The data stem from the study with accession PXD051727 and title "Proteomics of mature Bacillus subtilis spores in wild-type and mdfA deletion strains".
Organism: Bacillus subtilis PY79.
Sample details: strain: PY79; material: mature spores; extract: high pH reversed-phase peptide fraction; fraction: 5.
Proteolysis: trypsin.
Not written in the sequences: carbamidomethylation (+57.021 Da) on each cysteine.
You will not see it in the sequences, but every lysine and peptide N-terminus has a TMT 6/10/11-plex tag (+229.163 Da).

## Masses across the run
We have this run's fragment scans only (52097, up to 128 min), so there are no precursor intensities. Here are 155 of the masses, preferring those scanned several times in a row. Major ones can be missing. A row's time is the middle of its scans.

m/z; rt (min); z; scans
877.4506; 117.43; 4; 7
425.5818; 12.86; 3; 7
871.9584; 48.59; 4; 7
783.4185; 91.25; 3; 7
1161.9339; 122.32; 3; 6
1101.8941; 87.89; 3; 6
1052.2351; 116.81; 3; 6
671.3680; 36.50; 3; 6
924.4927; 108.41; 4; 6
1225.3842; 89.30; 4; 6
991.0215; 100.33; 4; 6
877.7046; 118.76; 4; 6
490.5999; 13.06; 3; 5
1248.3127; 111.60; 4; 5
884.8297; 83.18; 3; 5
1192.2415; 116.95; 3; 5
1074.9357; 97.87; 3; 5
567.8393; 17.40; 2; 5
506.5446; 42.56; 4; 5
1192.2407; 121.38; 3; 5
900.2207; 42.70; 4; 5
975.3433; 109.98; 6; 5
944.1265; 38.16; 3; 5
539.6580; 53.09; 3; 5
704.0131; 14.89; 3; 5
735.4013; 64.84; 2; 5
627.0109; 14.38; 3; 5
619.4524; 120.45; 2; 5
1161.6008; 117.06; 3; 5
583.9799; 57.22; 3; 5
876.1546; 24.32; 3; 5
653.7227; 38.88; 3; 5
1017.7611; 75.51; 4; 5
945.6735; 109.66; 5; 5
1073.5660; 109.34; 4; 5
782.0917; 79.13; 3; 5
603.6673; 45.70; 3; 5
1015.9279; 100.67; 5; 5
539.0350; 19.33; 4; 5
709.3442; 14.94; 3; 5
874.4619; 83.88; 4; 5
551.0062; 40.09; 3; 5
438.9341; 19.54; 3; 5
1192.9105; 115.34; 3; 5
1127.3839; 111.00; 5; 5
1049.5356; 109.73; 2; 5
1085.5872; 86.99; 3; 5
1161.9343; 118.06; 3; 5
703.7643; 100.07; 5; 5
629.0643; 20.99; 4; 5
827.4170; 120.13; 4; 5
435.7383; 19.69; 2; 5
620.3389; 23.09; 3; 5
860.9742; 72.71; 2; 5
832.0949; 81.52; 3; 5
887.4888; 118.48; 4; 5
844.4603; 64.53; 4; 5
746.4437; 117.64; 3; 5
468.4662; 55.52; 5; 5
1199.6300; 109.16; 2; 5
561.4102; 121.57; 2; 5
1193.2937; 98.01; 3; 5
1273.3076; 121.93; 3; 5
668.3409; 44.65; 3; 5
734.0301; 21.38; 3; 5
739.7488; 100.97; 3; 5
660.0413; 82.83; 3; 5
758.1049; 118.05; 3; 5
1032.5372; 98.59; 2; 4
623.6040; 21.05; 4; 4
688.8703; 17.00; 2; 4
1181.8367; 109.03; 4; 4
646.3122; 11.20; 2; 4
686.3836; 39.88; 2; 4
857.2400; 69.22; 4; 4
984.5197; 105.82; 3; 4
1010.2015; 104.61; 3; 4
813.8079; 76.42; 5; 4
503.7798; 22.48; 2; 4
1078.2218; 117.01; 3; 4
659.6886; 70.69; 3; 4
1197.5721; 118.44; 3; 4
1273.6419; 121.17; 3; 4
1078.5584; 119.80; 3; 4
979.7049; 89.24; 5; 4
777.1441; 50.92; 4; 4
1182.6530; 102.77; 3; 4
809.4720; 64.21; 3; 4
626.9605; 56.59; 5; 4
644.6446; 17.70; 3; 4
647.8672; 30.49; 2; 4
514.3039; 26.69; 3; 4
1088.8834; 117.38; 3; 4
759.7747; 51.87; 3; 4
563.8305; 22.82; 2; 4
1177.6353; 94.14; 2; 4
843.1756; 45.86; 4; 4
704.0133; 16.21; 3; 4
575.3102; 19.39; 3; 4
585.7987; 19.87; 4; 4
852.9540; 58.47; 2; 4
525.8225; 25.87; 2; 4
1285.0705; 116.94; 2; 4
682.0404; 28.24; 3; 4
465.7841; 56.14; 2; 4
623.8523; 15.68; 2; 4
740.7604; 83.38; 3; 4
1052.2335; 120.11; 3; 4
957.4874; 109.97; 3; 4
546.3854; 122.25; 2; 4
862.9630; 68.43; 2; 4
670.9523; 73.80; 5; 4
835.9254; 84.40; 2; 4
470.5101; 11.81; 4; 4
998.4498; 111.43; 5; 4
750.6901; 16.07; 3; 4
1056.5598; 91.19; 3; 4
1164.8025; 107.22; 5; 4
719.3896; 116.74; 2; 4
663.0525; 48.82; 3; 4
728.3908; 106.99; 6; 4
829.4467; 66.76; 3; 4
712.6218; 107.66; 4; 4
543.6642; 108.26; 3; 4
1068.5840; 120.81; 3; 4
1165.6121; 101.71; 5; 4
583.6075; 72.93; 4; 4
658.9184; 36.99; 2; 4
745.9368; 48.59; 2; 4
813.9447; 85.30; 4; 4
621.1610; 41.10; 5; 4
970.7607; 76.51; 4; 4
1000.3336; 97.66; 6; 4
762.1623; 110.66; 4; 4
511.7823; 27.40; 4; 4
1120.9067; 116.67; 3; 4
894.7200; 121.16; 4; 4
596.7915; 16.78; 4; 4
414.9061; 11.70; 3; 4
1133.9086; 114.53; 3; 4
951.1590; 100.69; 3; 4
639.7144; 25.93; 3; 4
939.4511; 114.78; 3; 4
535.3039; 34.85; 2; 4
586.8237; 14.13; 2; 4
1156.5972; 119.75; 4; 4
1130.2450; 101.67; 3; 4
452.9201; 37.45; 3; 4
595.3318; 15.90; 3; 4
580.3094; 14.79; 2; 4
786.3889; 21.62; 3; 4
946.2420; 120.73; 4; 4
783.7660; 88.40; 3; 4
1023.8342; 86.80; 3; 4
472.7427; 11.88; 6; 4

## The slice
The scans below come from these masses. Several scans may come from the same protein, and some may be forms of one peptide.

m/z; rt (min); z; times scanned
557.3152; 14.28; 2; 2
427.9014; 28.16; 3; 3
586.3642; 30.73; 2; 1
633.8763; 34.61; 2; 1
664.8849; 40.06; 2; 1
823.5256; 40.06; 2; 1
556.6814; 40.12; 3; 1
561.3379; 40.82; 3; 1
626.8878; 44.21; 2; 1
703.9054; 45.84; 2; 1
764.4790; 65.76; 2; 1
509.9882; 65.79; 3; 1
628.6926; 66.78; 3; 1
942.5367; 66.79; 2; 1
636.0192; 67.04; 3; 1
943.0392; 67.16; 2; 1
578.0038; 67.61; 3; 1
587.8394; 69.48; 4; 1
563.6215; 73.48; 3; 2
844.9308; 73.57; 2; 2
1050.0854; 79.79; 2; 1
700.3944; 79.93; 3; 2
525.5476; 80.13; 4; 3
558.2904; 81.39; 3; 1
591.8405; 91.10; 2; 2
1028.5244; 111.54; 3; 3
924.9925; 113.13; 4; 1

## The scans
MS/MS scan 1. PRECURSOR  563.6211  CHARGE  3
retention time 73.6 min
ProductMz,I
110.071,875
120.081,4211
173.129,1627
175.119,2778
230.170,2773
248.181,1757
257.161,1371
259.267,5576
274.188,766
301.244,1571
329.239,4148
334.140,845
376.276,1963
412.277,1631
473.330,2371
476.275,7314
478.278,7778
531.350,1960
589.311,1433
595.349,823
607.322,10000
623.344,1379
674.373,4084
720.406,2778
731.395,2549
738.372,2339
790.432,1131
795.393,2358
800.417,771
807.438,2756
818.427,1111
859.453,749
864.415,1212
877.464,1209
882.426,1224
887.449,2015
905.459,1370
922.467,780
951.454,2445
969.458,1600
Labelled peaks:
120.08 → immonium F
175.12 → y1
230.17 → cleaved tag
257.16 → y2-NH3
274.19 → y2
301.24 → a1
329.24 → b1
334.14 → int EGF
412.28 → b2-CH4SO
476.28 → b2
478.28 → y4
589.31 → y5-H2O
595.35 → a3
607.32 → y5
623.34 → b3
674.37 → b4-CH4SO
720.41 → y6
731.40 → b5-CH4SO
738.37 → b4
795.39 → b5
807.44 → y7
818.43 → b6-CH4SO
864.42 → b6-H2O
882.43 → b6
905.46 → b7-CH4SO
951.45 → b7-H2O
969.46 → b7
Top hit: VM(+15.99)FDGSSIEGFVR
Certainty: 99%
Other contenders: n/a
Protein: Glutamine synthetase (glnA, P12425)

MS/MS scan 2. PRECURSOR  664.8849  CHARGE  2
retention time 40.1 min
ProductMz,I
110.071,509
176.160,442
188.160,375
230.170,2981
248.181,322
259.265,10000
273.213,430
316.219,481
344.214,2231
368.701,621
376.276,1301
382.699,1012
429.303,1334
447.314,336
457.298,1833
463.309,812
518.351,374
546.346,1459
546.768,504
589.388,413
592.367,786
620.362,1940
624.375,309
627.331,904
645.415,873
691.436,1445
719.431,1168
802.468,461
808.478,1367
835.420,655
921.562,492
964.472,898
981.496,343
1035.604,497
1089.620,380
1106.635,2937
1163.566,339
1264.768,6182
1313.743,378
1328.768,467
Labelled peaks:
230.17 → cleaved tag
316.22 → a1
344.21 → b1
376.28 → y1
429.30 → a2
457.30 → b2
463.31 → y2
546.35 → y3-CH4SO
592.37 → a3
620.36 → b3
645.42 → y4-CH4SO
691.44 → a4
719.43 → b4
802.47 → b5-CH4SO
808.48 → y5-CH4SO
921.56 → y6-CH4SO
1328.77 → parent
Top hit: NIYVM(+15.99)SK
Certainty: 99%
Other contenders: n/a
Protein: Glutamine synthetase (glnA, P12425)

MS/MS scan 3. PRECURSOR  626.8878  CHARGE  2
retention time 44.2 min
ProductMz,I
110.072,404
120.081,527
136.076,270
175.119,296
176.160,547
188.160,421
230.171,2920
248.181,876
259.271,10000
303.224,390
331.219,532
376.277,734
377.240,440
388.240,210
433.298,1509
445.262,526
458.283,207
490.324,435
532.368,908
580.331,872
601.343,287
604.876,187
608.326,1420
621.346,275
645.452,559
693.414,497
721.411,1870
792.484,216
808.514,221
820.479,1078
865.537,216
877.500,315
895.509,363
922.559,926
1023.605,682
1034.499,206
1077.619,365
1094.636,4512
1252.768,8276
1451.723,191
Labelled peaks:
136.08 → immonium Y
230.17 → cleaved tag
303.22 → a1
331.22 → b1
376.28 → y1
388.24 → b2
433.30 → y2
445.26 → b3
532.37 → y3
580.33 → a4
608.33 → b4
645.45 → y4
693.41 → a5
721.41 → b5
792.48 → a6
808.51 → y5
820.48 → b6
865.54 → y6
877.50 → b7
922.56 → y7
1252.77 → parent
Top hit: TGGYLVGK
Certainty: 99%
Other contenders: n/a
Protein: Uncharacterized protein YnbB (ynbB, P94479)

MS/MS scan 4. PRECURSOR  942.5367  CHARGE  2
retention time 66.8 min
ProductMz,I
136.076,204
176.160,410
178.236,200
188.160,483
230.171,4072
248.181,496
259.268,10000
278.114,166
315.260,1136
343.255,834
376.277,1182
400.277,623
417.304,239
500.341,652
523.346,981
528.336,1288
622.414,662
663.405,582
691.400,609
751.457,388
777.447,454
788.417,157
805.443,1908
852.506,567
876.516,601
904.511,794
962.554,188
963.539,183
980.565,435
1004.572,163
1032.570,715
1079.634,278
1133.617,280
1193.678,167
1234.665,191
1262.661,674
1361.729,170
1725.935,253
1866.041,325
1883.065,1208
Labelled peaks:
136.08 → immonium Y
230.17 → cleaved tag
278.11 → int YN
315.26 → a1
343.26 → b1
376.28 → y1
400.28 → b2
500.34 → a3
523.35 → y2
528.34 → b3
622.41 → y3
663.41 → a4
691.40 → b4
751.46 → y4
777.45 → a5
788.42 → b5-NH3
805.44 → b5
852.51 → y5
876.52 → a6
904.51 → b6
962.55 → y6-H2O
963.54 → y6-NH3
980.57 → y6
1004.57 → a7
1032.57 → b7
1079.63 → y7
1133.62 → b8
1193.68 → y8
1234.67 → a9
1262.66 → b9
1361.73 → b10
Top hit: IGQYNVQTEVFK
Certainty: 99%
Other contenders: n/a
Protein: Aspartokinase 1 (dapG, Q04795)

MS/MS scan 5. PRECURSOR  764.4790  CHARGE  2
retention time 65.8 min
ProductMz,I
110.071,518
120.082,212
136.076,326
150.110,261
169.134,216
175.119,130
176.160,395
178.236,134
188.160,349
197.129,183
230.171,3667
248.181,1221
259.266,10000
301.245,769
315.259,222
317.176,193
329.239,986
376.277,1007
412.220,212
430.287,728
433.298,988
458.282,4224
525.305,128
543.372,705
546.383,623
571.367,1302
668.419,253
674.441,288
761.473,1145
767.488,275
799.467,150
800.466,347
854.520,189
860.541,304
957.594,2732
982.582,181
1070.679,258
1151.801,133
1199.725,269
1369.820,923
Labelled peaks:
169.13 → int PV-CO
197.13 → int PV
230.17 → cleaved tag
301.25 → a1
329.24 → b1
376.28 → y1
412.22 → int PVSQ
430.29 → a2
433.30 → y2
458.28 → b2
525.31 → int PVSQL
543.37 → a3
546.38 → y3
571.37 → b3
668.42 → b4
674.44 → y4
761.47 → y5
767.49 → b5
854.52 → b6
860.54 → y6
957.59 → y7
982.58 → b7
1070.68 → y8
1199.73 → y9
Top hit: VEIPVSQLGK
Certainty: 99%
Other contenders: n/a
Protein: Glutamine synthetase (glnA, P12425)

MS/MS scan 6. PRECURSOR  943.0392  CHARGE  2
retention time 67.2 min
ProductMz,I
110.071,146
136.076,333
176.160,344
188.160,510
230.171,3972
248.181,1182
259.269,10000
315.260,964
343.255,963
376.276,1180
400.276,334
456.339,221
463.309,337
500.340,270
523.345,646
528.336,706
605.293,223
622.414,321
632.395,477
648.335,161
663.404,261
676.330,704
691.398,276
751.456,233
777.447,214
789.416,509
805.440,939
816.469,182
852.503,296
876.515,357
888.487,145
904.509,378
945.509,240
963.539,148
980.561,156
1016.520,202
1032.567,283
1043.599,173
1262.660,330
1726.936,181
Labelled peaks:
136.08 → immonium Y
230.17 → cleaved tag
315.26 → a1
343.26 → b1
376.28 → y1
400.28 → b2
500.34 → a3
523.35 → y2
528.34 → b3
622.41 → y3
663.40 → a4
691.40 → b4
751.46 → y4
777.45 → a5
805.44 → b5
852.50 → y5
876.52 → a6
904.51 → b6
963.54 → y6-NH3
980.56 → y6
1032.57 → b7
1262.66 → b9
Top hit: IGQYNVQTEVFK at M+1
Certainty: 99%
Other contenders: n/a
Protein: Aspartokinase 1 (dapG, Q04795)

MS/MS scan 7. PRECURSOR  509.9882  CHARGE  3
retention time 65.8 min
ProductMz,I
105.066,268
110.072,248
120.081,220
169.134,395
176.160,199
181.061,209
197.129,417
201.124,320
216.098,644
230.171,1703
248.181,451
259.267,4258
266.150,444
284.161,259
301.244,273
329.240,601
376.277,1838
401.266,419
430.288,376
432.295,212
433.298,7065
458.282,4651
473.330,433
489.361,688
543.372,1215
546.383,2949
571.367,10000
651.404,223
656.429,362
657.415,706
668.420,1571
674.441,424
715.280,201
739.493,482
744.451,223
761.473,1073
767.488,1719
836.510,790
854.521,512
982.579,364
Same neutral mass as scan 5, at another charge and at about the same time. Shared peaks include scan 5's b5, b6, b7, y1, y2, y3, y4 and y5.
Labelled peaks:
169.13 → int PV-CO
197.13 → int PV
216.10 → int SQ
230.17 → cleaved tag
266.15 → int PVS-H2O
284.16 → int PVS
301.24 → a1
329.24 → b1
376.28 → y1
430.29 → a2
433.30 → y2
458.28 → b2
543.37 → a3
546.38 → y3
571.37 → b3
656.43 → y4-H2O
657.42 → y4-NH3
668.42 → b4
674.44 → y4
739.49 → a5
744.45 → y5-NH3
761.47 → y5
767.49 → b5
836.51 → b6-H2O
854.52 → b6
982.58 → b7
Top hit: VEIPVSQLGK
Certainty: 99%
Other contenders: n/a
Protein: Glutamine synthetase (glnA, P12425)

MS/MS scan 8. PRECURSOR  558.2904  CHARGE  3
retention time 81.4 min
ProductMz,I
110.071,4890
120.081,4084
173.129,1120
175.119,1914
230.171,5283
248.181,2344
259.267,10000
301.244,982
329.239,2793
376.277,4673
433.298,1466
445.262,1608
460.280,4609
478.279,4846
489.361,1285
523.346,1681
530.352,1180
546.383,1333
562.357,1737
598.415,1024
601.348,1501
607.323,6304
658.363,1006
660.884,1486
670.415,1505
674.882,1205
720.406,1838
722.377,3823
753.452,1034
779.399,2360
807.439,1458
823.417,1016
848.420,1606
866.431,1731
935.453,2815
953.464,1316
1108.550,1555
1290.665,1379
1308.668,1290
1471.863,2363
Relative to scan 1, this peptide measures about 15.99 Da lighter. Shared peaks include scan 1's b1, y1, y4, y5, y6 and y7. Shifted by that mass: that scan's b2 to 460.28, b4 to 722.38, b5 to 779.40, b6 to 866.43, b7 to 953.46.
Labelled peaks:
120.08 → immonium F
175.12 → y1
230.17 → cleaved tag
301.24 → a1
329.24 → b1
460.28 → b2
478.28 → y4
607.32 → y5
720.41 → y6
722.38 → b4
779.40 → b5
807.44 → y7
848.42 → b6-H2O
866.43 → b6
935.45 → b7-H2O
953.46 → b7
Top hit: VMFDGSSIEGFVR
Certainty: 99%
Other contenders: n/a
Protein: Glutamine synthetase (glnA, P12425)

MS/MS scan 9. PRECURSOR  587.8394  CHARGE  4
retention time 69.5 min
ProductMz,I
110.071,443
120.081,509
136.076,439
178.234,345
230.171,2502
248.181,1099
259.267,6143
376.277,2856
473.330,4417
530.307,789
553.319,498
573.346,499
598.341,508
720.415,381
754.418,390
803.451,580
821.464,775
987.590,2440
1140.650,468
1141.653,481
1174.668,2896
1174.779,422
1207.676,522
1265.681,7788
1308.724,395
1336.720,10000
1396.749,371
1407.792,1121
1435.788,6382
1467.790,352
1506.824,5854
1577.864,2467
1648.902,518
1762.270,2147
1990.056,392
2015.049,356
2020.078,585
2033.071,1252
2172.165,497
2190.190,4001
Labelled peaks:
136.08 → immonium Y
230.17 → cleaved tag
376.28 → y1
473.33 → y2
987.59 → b5
1265.68 → b7
1308.72 → a8
1336.72 → b8
1407.79 → a9
1435.79 → b9
1506.82 → b10
1577.86 → b11
1648.90 → b12
Top hit: DGKIDYDAVAAAINPK
Certainty: 99%
Other contenders: n/a
Protein: Uncharacterized protein YnbB (ynbB, P94479)

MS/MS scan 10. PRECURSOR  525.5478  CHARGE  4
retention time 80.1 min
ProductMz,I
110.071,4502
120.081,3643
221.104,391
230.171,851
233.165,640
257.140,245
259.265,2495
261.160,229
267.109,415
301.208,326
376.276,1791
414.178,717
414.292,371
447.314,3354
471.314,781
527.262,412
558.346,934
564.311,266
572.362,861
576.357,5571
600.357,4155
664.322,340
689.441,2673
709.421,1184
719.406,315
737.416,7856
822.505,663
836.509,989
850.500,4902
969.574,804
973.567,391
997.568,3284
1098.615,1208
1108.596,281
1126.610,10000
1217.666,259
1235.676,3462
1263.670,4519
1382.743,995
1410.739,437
Labelled peaks:
110.07 → immonium H
120.08 → immonium F
230.17 → cleaved tag
233.17 → int LF-CO
261.16 → int LF
267.11 → int EH
301.21 → b1
376.28 → y1
414.18 → int FEH
414.29 → b2
447.31 → y2
471.31 → b3
527.26 → int EHLF
558.35 → y3-H2O
572.36 → a4
576.36 → y3
600.36 → b4
689.44 → y4
709.42 → a5
719.41 → b5-H2O
737.42 → b5
822.51 → a6
836.51 → y5
850.50 → b6
969.57 → a7
973.57 → y6
997.57 → b7
1098.62 → a8
1108.60 → b8-H2O
1126.61 → b8
1235.68 → a9
1263.67 → b9
1382.74 → a10
1410.74 → b10
Top hit: ALGEHLFEHFIEAK
Certainty: 99%
Other contenders: n/a
Protein: Glutamine synthetase (glnA, P12425)

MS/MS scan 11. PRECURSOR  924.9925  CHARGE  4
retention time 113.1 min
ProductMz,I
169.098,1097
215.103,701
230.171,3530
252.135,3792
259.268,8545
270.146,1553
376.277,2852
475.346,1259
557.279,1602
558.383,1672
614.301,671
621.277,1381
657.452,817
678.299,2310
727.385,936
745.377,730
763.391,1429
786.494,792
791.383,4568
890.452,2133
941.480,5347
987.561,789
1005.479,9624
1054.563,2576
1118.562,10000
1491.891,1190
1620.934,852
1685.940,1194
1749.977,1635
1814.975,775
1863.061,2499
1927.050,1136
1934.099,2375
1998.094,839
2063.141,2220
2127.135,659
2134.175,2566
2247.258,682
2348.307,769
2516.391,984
Labelled peaks:
230.17 → cleaved tag
376.28 → y1
475.35 → y2
558.38 → y3-CH4SO
657.45 → y4-CH4SO
786.49 → y5-CH4SO
987.56 → y7-CH4SO
1491.89 → y9-CH4SO
1620.93 → y10-CH4SO
1749.98 → y11-CH4SO
1863.06 → y12-CH4SO
1927.05 → y12
1934.10 → y13-CH4SO
1998.09 → y13
2063.14 → y14-CH4SO
2127.14 → y14
2134.18 → y15-CH4SO
2247.26 → y16-CH4SO
2348.31 → y17-CH4SO
2516.39 → y19-CH4SO
Top hit: M(+15.99)ENGIVDLPATLAEALEEFKSNEVM(+15.99)VK
Certainty: 60%
Other contenders: n/a
Protein: Glutamine synthetase (glnA, P12425), if the peptide is right

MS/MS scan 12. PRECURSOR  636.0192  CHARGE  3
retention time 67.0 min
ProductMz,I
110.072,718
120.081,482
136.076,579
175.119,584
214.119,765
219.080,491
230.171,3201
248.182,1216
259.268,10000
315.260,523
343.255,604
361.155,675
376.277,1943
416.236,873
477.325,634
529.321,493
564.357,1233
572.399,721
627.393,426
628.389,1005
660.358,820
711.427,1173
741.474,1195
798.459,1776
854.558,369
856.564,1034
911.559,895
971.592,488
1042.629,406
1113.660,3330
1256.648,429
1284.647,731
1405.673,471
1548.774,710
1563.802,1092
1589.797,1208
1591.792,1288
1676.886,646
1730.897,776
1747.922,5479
Labelled peaks:
230.17 → cleaved tag
376.28 → y1
416.24 → b2
477.33 → y2
529.32 → b3
628.39 → b4
741.47 → b5
Top hit: GELVIVEDNETTK at M+1
Certainty: 45%
Other contenders: IGQYNVQTEVFK plus a sodium ion in place of a proton (+21.982 Da), site not determined (prob. 15%)
More than one peptide fits the precursor and some of the fragments.

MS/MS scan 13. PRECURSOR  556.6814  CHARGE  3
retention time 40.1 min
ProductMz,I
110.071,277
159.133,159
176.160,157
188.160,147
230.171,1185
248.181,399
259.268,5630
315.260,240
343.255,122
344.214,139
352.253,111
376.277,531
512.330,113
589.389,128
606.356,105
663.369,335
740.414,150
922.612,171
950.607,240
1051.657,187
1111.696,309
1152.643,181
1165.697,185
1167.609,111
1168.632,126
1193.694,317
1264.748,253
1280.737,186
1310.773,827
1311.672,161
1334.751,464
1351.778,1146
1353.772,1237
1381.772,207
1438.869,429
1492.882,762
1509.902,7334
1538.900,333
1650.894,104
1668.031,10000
Labelled peaks:
230.17 → cleaved tag
315.26 → a1
343.26 → b1
376.28 → y1
589.39 → y3
922.61 → a4
950.61 → b4
1165.70 → a6
1193.69 → b6
1668.03 → parent
Top hit: LVKEENVK plus a sodium ion in place of a proton (+21.982 Da), site not determined
Certainty: 40%
Other contenders: n/a
Protein: Glutamine synthetase (glnA, P12425), if the peptide is right

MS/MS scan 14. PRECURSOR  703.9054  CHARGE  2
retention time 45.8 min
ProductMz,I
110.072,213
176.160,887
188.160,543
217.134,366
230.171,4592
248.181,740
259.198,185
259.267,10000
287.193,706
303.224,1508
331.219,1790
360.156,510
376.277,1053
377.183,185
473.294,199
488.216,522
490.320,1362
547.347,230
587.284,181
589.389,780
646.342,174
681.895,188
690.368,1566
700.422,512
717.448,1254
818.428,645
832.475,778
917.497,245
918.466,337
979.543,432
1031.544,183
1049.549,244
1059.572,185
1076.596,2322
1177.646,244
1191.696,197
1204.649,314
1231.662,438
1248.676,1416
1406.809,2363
Labelled peaks:
230.17 → cleaved tag
303.22 → a1
331.22 → b1
360.16 → int PFD
376.28 → y1
473.29 → y2-NH3
488.22 → int PFDQ
490.32 → y2
547.35 → a3
587.28 → int PFDQV
589.39 → y3
690.37 → b4
700.42 → y4-NH3
717.45 → y4
818.43 → b5
832.48 → y5
917.50 → b6
979.54 → y6
1031.54 → b7
1059.57 → y7-NH3
1076.60 → y7
1406.81 → parent
Top hit: TPFDQVNK
Certainty: 99%
Other contenders: n/a
Protein: Uncharacterized peptidase YtmA (ytmA, O34493)

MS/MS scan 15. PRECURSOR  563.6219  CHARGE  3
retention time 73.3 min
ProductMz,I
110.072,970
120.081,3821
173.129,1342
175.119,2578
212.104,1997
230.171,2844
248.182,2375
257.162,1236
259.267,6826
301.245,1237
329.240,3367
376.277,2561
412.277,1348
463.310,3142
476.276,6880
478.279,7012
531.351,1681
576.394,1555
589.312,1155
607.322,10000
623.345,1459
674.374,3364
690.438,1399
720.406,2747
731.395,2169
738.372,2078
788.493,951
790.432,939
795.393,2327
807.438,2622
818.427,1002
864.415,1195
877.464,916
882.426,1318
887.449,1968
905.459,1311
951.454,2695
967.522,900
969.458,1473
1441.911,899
The same precursor as scan 1 and at about the same time. Shared peaks include scan 1's b5, b6, b7, y1, y4, y5, y6 and y7.
Labelled peaks:
120.08 → immonium F
175.12 → y1
230.17 → cleaved tag
257.16 → y2-NH3
301.25 → a1
329.24 → b1
412.28 → b2-CH4SO
476.28 → b2
478.28 → y4
589.31 → y5-H2O
607.32 → y5
623.35 → b3
674.37 → b4-CH4SO
720.41 → y6
731.40 → b5-CH4SO
738.37 → b4
795.39 → b5
807.44 → y7
818.43 → b6-CH4SO
864.42 → b6-H2O
882.43 → b6
905.46 → b7-CH4SO
951.45 → b7-H2O
969.46 → b7
Top hit: VM(+15.99)FDGSSIEGFVR
Certainty: 99%
Other contenders: n/a
Protein: Glutamine synthetase (glnA, P12425)

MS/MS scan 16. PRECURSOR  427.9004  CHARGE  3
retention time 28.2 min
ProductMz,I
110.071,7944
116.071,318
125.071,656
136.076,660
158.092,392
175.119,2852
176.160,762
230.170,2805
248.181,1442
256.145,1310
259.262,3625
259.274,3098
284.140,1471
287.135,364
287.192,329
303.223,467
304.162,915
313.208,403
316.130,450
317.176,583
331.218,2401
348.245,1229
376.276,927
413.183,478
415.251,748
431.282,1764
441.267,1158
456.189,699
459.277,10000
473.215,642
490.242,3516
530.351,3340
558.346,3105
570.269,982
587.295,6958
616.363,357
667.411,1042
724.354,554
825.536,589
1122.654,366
Labelled peaks:
110.07 → immonium H
158.09 → y1-NH3
175.12 → y1
230.17 → cleaved tag
256.15 → int PW-CO
284.14 → int PW
287.14 → y2-NH3
303.22 → a1
304.16 → y2
316.13 → int WE
331.22 → b1
413.18 → int PWE
431.28 → a2
441.27 → b2-H2O
459.28 → b2
473.22 → y3-NH3
490.24 → y3
530.35 → a3
558.35 → b3
570.27 → y4-NH3
587.30 → y4
724.35 → y5
Top hit: TQVHPWER
Certainty: 99%
Other contenders: n/a
Protein: Glutamine synthetase (glnA, P12425)

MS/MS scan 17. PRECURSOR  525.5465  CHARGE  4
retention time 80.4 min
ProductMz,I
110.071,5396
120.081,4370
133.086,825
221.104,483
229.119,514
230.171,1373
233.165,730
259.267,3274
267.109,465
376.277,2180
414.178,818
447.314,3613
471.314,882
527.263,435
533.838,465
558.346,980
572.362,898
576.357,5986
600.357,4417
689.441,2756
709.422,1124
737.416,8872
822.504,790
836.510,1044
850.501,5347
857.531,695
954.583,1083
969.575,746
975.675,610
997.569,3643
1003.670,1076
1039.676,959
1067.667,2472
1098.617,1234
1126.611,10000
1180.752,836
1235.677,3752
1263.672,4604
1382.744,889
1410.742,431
The same precursor as scan 10 and at about the same time. Recurring here: scan 10's b8, b9, b10, y1, y2, y3, y4 and y5.
Labelled peaks:
110.07 → immonium H
120.08 → immonium F
230.17 → cleaved tag
267.11 → int EH
376.28 → y1
414.18 → int FEH
447.31 → y2
471.31 → b3
527.26 → int EHLF
558.35 → y3-H2O
572.36 → a4
576.36 → y3
600.36 → b4
689.44 → y4
709.42 → a5
737.42 → b5
822.50 → a6
836.51 → y5
850.50 → b6
969.58 → a7
997.57 → b7
1098.62 → a8
1126.61 → b8
1235.68 → a9
1263.67 → b9
1382.74 → a10
1410.74 → b10
Top hit: ALGEHLFEHFIEAK
Certainty: 99%
Other contenders: n/a
Protein: Glutamine synthetase (glnA, P12425)

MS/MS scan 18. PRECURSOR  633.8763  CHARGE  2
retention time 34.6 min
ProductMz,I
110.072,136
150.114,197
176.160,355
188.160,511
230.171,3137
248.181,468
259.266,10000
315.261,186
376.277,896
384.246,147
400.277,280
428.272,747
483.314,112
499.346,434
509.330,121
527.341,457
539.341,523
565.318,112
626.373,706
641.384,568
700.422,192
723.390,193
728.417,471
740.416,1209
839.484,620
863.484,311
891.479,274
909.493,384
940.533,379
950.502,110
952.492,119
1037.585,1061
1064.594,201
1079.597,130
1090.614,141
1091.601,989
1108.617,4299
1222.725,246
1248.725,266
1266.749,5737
Labelled peaks:
230.17 → cleaved tag
376.28 → y1
400.28 → a2
428.27 → b2
499.35 → a3
509.33 → b3-H2O
527.34 → b3
539.34 → y2
626.37 → y3
641.38 → b4
700.42 → a5
723.39 → y4-NH3
728.42 → b5
740.42 → y4
839.48 → y5
863.48 → a6
891.48 → b6
940.53 → y6
1266.75 → parent
Top hit: PTVNSYK
Certainty: 99%
Other contenders: n/a
Protein: Glutamine synthetase (glnA, P12425)

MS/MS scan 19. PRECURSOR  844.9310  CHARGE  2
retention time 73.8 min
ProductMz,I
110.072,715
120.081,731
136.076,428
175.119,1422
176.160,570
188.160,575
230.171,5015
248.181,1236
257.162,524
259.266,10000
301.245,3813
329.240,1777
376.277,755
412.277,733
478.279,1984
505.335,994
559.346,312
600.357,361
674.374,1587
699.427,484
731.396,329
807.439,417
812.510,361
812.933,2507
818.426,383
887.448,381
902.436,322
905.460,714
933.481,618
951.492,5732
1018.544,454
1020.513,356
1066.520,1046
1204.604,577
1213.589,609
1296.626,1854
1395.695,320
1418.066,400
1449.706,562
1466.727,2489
Same neutral mass as scan 15, at another charge and at about the same time. The peaks in common include scan 15's b1, y1, y4 and y7.
Labelled peaks:
120.08 → immonium F
175.12 → y1
230.17 → cleaved tag
257.16 → y2-NH3
301.25 → a1
329.24 → b1
412.28 → b2-CH4SO
478.28 → y4
559.35 → b3-CH4SO
674.37 → b4-CH4SO
731.40 → b5-CH4SO
807.44 → y7
812.93 → parent-CH4SO 2+
818.43 → b6-CH4SO
905.46 → b7-CH4SO
933.48 → y9-H2O
951.49 → y9
1018.54 → b8-CH4SO
1066.52 → y10
1204.60 → b10-CH4SO
1213.59 → y11
1296.63 → y12-CH4SO
Top hit: VM(+15.99)FDGSSIEGFVR
Certainty: 99%
Other contenders: n/a
Protein: Glutamine synthetase (glnA, P12425)

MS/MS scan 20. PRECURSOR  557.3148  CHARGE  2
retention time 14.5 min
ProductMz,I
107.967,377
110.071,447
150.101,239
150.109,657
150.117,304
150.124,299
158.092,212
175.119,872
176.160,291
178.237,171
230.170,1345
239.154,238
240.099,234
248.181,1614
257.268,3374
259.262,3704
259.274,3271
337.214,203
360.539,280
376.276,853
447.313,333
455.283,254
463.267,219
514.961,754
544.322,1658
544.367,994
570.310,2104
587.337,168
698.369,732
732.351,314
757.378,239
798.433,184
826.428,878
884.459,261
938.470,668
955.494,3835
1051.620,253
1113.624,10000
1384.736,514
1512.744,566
Labelled peaks: none
Top hit: none found

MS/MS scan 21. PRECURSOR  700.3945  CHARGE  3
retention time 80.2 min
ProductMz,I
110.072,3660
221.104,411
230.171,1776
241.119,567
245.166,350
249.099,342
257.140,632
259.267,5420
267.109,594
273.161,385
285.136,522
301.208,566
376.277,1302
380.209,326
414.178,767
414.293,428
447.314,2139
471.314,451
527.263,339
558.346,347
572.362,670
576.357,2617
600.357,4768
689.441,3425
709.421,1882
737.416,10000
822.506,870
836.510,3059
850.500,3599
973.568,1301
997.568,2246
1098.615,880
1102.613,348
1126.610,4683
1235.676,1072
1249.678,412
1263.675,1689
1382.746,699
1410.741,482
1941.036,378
The same neutral mass as scan 10, in a different charge state and at about the same time. Shared peaks include that scan's b9, b10, y1, y2, y3, y4, y5 and y6.
Labelled peaks:
110.07 → immonium H
230.17 → cleaved tag
249.10 → int EH-H2O
257.14 → int HF-CO
267.11 → int EH
285.14 → int HF
301.21 → b1
376.28 → y1
414.18 → int FEH
414.29 → b2
447.31 → y2
471.31 → b3
527.26 → int EHLF
558.35 → y3-H2O
572.36 → a4
576.36 → y3
600.36 → b4
689.44 → y4
709.42 → a5
737.42 → b5
822.51 → a6
836.51 → y5
850.50 → b6
973.57 → y6
997.57 → b7
1098.62 → a8
1102.61 → y7
1126.61 → b8
1235.68 → a9
1249.68 → y8
1263.68 → b9
1382.75 → a10
1410.74 → b10
Top hit: ALGEHLFEHFIEAK
Certainty: 99%
Other contenders: n/a
Protein: Glutamine synthetase (glnA, P12425)

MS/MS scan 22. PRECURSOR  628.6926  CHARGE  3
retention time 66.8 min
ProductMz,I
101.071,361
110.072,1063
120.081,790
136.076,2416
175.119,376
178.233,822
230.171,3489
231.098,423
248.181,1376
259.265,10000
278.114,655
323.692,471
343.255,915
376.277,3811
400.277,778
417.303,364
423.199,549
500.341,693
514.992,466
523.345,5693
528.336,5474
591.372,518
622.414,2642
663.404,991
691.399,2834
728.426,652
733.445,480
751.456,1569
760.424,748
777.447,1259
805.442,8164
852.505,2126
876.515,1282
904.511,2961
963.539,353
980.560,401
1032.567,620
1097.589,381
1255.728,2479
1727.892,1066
Same neutral mass as scan 4, in a different charge state and at about the same time. Shared peaks include that scan's b6, b7, y1, y2, y3, y4, y5 and y6.
Labelled peaks:
101.07 → immonium Q
120.08 → immonium F
136.08 → immonium Y
230.17 → cleaved tag
231.10 → int TE
278.11 → int YN
343.26 → b1
376.28 → y1
400.28 → b2
500.34 → a3
523.35 → y2
528.34 → b3
622.41 → y3
663.40 → a4
691.40 → b4
733.45 → y4-H2O
751.46 → y4
777.45 → a5
805.44 → b5
852.51 → y5
876.52 → a6
904.51 → b6
963.54 → y6-NH3
980.56 → y6
1032.57 → b7
Top hit: IGQYNVQTEVFK
Certainty: 99%
Other contenders: n/a
Protein: Aspartokinase 1 (dapG, Q04795)

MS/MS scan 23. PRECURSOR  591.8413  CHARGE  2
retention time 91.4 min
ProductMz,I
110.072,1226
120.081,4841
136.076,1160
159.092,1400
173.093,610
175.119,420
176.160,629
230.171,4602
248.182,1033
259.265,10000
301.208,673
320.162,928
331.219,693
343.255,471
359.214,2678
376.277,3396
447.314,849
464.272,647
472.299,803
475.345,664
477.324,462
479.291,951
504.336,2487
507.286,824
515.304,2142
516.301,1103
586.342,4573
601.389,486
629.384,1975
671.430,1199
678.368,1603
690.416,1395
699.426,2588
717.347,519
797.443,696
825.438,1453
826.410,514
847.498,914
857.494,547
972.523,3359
Labelled peaks: none
Top hit: unidentified

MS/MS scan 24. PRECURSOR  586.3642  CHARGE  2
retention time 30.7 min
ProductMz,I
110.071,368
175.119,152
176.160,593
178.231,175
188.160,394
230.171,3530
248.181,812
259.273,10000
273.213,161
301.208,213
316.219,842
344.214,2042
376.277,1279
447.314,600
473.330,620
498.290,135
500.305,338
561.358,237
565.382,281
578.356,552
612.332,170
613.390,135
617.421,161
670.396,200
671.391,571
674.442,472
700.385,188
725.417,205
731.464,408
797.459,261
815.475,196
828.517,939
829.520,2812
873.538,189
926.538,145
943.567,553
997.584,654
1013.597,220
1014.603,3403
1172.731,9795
Labelled peaks:
230.17 → cleaved tag
316.22 → a1
344.21 → b1
376.28 → y1
447.31 → y2
498.29 → b3
612.33 → b5
617.42 → y4
674.44 → y5
725.42 → b6
731.46 → y6
828.52 → y7
Top hit: NPGGGLAK
Certainty: 99%
Other contenders: n/a
Protein: Uncharacterized protein YnbB (ynbB, P94479)

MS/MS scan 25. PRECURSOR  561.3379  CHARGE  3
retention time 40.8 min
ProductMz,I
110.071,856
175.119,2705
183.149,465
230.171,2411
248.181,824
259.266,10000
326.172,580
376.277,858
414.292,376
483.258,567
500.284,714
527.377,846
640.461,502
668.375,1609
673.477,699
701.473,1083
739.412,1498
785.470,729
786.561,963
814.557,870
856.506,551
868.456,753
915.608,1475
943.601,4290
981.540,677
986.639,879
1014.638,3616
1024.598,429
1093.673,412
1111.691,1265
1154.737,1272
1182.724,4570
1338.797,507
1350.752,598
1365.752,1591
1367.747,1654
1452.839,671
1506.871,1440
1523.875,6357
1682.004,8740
Labelled peaks:
175.12 → y1
230.17 → cleaved tag
326.17 → int PID
483.26 → y4-NH3
500.28 → y4
668.38 → y6
673.48 → a2
701.47 → b2
739.41 → y7
786.56 → a3
814.56 → b3
868.46 → y8
915.61 → a4
943.60 → b4
981.54 → y9
986.64 → a5
1014.64 → b5
1093.67 → b6-H2O
1111.69 → b6
1154.74 → a7
1182.72 → b7
1338.80 → y10
1682.00 → parent
Top hit: NKLEAPAPIDR
Certainty: 99%
Other contenders: n/a
Protein: Glutamine synthetase (glnA, P12425)

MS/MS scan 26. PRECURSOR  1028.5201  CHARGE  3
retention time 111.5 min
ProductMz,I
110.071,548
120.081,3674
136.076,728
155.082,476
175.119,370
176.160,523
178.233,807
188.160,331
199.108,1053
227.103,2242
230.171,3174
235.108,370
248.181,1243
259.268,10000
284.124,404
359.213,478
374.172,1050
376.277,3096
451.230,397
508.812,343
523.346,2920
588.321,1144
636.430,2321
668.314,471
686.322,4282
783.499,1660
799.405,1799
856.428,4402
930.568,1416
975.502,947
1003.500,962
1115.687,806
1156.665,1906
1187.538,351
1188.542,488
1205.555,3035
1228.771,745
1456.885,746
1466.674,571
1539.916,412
Labelled peaks:
120.08 → immonium F
230.17 → cleaved tag
284.12 → int GPE
359.21 → b1
374.17 → int PEF
376.28 → y1
523.35 → y2
636.43 → y3
686.32 → b4-CH4SO
783.50 → y4
799.41 → b5-CH4SO
856.43 → b6-CH4SO
930.57 → y5
1003.50 → b7-CH4SO
1156.67 → y7
1205.56 → b9-CH4SO
1466.67 → b11-CH4SO
Top hit: EM(+15.99)EDLGFSDFNLGPEPEFFLFK at M+1
Certainty: 85%
Other contenders: EM(+15.99)EDLGFSDFN(+0.98)LGPEPEFFLFK (prob. 5%)
The extra dalton could be deamidation or an isotope peak.
Protein: Glutamine synthetase (glnA, P12425)

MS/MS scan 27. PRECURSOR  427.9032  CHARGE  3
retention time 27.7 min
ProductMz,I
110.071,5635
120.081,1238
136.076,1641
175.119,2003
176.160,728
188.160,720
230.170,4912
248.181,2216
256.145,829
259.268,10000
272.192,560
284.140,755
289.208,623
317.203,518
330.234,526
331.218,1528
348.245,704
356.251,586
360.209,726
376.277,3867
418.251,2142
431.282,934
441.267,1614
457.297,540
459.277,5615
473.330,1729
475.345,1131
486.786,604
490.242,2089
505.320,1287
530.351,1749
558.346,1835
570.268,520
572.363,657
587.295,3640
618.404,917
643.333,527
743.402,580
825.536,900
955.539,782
Same precursor as scan 16. The peaks in common include scan 16's b1, b2, b3, y1, y3 and y4.
Labelled peaks:
110.07 → immonium H
175.12 → y1
230.17 → cleaved tag
331.22 → b1
431.28 → a2
441.27 → b2-H2O
459.28 → b2
490.24 → y3
530.35 → a3
558.35 → b3
570.27 → y4-NH3
587.30 → y4
Top hit: TQVHPWER
Certainty: 99%
Other contenders: n/a
Protein: Glutamine synthetase (glnA, P12425)

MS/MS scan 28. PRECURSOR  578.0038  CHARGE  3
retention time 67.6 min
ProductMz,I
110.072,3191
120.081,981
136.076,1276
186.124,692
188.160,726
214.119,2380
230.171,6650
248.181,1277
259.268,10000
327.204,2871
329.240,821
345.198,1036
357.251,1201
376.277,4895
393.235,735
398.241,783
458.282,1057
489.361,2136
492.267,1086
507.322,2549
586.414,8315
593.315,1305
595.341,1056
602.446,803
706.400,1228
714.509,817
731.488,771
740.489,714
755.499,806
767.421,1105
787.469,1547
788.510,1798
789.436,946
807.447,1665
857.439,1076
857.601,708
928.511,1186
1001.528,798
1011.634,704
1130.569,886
Labelled peaks:
110.07 → immonium H
120.08 → immonium F
230.17 → cleaved tag
376.28 → y1
489.36 → y2
492.27 → b2
593.32 → b3
602.45 → y3
706.40 → b4
731.49 → y4
788.51 → y5
789.44 → b5-H2O
807.45 → b5
1001.53 → b7
1130.57 → b8
Top hit: FDTLTHGELLK
Certainty: 99%
Other contenders: n/a
Protein: Uncharacterized protein YnbB (ynbB, P94479)

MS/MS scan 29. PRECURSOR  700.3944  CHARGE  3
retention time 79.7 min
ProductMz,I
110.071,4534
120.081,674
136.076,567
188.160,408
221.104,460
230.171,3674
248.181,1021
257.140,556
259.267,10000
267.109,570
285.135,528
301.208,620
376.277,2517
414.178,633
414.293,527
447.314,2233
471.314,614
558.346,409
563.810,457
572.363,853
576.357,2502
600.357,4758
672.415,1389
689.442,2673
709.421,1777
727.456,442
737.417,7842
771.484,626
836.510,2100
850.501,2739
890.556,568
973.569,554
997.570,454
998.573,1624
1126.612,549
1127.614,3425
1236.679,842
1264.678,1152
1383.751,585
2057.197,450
The same precursor as scan 21. Shared peaks include scan 21's b7, b8, y1, y2, y3, y4, y5 and y6.
Labelled peaks:
110.07 → immonium H
120.08 → immonium F
230.17 → cleaved tag
257.14 → int HF-CO
267.11 → int EH
285.14 → int HF
301.21 → b1
376.28 → y1
414.18 → int FEH
414.29 → b2
447.31 → y2
471.31 → b3
558.35 → y3-H2O
563.81 → b8 2+
572.36 → a4
576.36 → y3
600.36 → b4
672.42 → y4-NH3
689.44 → y4
709.42 → a5
737.42 → b5
836.51 → y5
850.50 → b6
973.57 → y6
997.57 → b7
1126.61 → b8
Top hit: ALGEHLFEHFIEAK
Certainty: 99%
Other contenders: n/a
Protein: Glutamine synthetase (glnA, P12425)

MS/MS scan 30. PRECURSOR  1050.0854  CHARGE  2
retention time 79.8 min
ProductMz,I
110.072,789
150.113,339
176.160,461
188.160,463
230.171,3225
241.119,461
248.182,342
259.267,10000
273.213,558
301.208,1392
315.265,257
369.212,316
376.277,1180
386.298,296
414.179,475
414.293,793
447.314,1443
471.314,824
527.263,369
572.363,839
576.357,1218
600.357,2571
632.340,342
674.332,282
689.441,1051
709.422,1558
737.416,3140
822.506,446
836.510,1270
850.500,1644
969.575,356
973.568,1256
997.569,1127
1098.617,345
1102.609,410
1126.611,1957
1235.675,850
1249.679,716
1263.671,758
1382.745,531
The same neutral mass as scan 17, in a different charge state. Shared peaks include that scan's b7, b8, b9, y1, y2, y3, y4 and y5.
Labelled peaks:
110.07 → immonium H
230.17 → cleaved tag
273.21 → a1
301.21 → b1
376.28 → y1
386.30 → a2
414.18 → int FEH
414.29 → b2
447.31 → y2
471.31 → b3
527.26 → int EHLF
572.36 → a4
576.36 → y3
600.36 → b4
632.34 → b9 2+
689.44 → y4
709.42 → a5
737.42 → b5
822.51 → a6
836.51 → y5
850.50 → b6
969.58 → a7
973.57 → y6
997.57 → b7
1098.62 → a8
1102.61 → y7
1126.61 → b8
1235.68 → a9
1249.68 → y8
1263.67 → b9
Top hit: ALGEHLFEHFIEAK
Certainty: 99%
Other contenders: n/a
Protein: Glutamine synthetase (glnA, P12425)

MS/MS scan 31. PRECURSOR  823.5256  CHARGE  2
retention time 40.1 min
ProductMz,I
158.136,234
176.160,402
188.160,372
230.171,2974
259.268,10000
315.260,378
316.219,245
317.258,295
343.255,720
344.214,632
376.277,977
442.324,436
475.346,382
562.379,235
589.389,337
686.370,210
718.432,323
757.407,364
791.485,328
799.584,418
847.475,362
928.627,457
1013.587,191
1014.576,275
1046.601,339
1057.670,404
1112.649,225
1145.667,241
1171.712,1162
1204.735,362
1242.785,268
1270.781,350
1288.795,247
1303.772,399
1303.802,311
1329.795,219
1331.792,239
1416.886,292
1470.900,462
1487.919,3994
Labelled peaks:
230.17 → cleaved tag
315.26 → a1
343.26 → b1
376.28 → y1
442.32 → b2
475.35 → y2
589.39 → y3
718.43 → y4
799.58 → b3
847.48 → y5
928.63 → b4
1057.67 → b5
1171.71 → b6
1204.74 → y6
1242.79 → a7
1270.78 → b7
1303.80 → y7
Top hit: LVKEENVK
Certainty: 99%
Other contenders: n/a
Protein: Glutamine synthetase (glnA, P12425)
Probably mixed in: NPSSAAVSAASVK (2+), giving y3 562.38, b5 686.37, b6 757.41, y6 791.49

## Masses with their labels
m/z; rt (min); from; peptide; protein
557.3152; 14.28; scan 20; unlabelled; -
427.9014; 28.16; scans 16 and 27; TQVHPWER; glnA
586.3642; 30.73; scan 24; NPGGGLAK; ynbB
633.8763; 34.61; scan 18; PTVNSYK; glnA
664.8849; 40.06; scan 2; NIYVM(+15.99)SK; glnA
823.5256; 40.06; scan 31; LVKEENVK; glnA
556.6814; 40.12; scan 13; LVKEENVK with a sodium ion in place of a proton (+21.982 Da); the site is not settled (only a guess); glnA, if the peptide is right
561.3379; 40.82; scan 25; NKLEAPAPIDR; glnA
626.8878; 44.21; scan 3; TGGYLVGK; ynbB
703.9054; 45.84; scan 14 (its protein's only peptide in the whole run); TPFDQVNK; ytmA (rests on one peptide)
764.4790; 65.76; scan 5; VEIPVSQLGK; glnA
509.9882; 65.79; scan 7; VEIPVSQLGK; glnA
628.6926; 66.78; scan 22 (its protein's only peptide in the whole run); IGQYNVQTEVFK; dapG (rests on one peptide)
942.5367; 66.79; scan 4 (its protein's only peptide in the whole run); IGQYNVQTEVFK; dapG (rests on one peptide)
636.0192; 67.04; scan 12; GELVIVEDNETTK at M+1 (only a guess); -
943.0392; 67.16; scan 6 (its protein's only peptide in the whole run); IGQYNVQTEVFK at M+1; dapG (rests on one peptide)
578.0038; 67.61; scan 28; FDTLTHGELLK; ynbB
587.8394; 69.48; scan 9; DGKIDYDAVAAAINPK; ynbB
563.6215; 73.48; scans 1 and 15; VM(+15.99)FDGSSIEGFVR; glnA
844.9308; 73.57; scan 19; VM(+15.99)FDGSSIEGFVR; glnA
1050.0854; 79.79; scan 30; ALGEHLFEHFIEAK; glnA
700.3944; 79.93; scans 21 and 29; ALGEHLFEHFIEAK; glnA
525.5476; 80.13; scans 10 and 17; ALGEHLFEHFIEAK; glnA
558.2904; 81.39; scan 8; VMFDGSSIEGFVR; glnA
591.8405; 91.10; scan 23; unlabelled; -
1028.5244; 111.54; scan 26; EM(+15.99)EDLGFSDFNLGPEPEFFLFK at M+1; glnA
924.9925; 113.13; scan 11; M(+15.99)ENGIVDLPATLAEALEEFKSNEVM(+15.99)VK (uncertain); glnA, if the peptide is right

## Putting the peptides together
- Scans 1, 2, 5, 7, 8, 10, 15, 16, 17, 18, 19, 21, 25, 26, 27, 29, 30 and 31: 9 peptides of Glutamine synthetase (glnA, P12425). These scans cover residues 12-19, 35-44, 50-62, 118-139, 291-297, 360-377, 408-421 and 430-437 of its 444 residues. Scans 11 and 13 may belong here too.
- Scans 3, 9, 24 and 28: 4 peptides of Uncharacterized protein YnbB (ynbB, P94479). These scans cover residues 2-12, 151-166 and 235-250 of its 421 residues.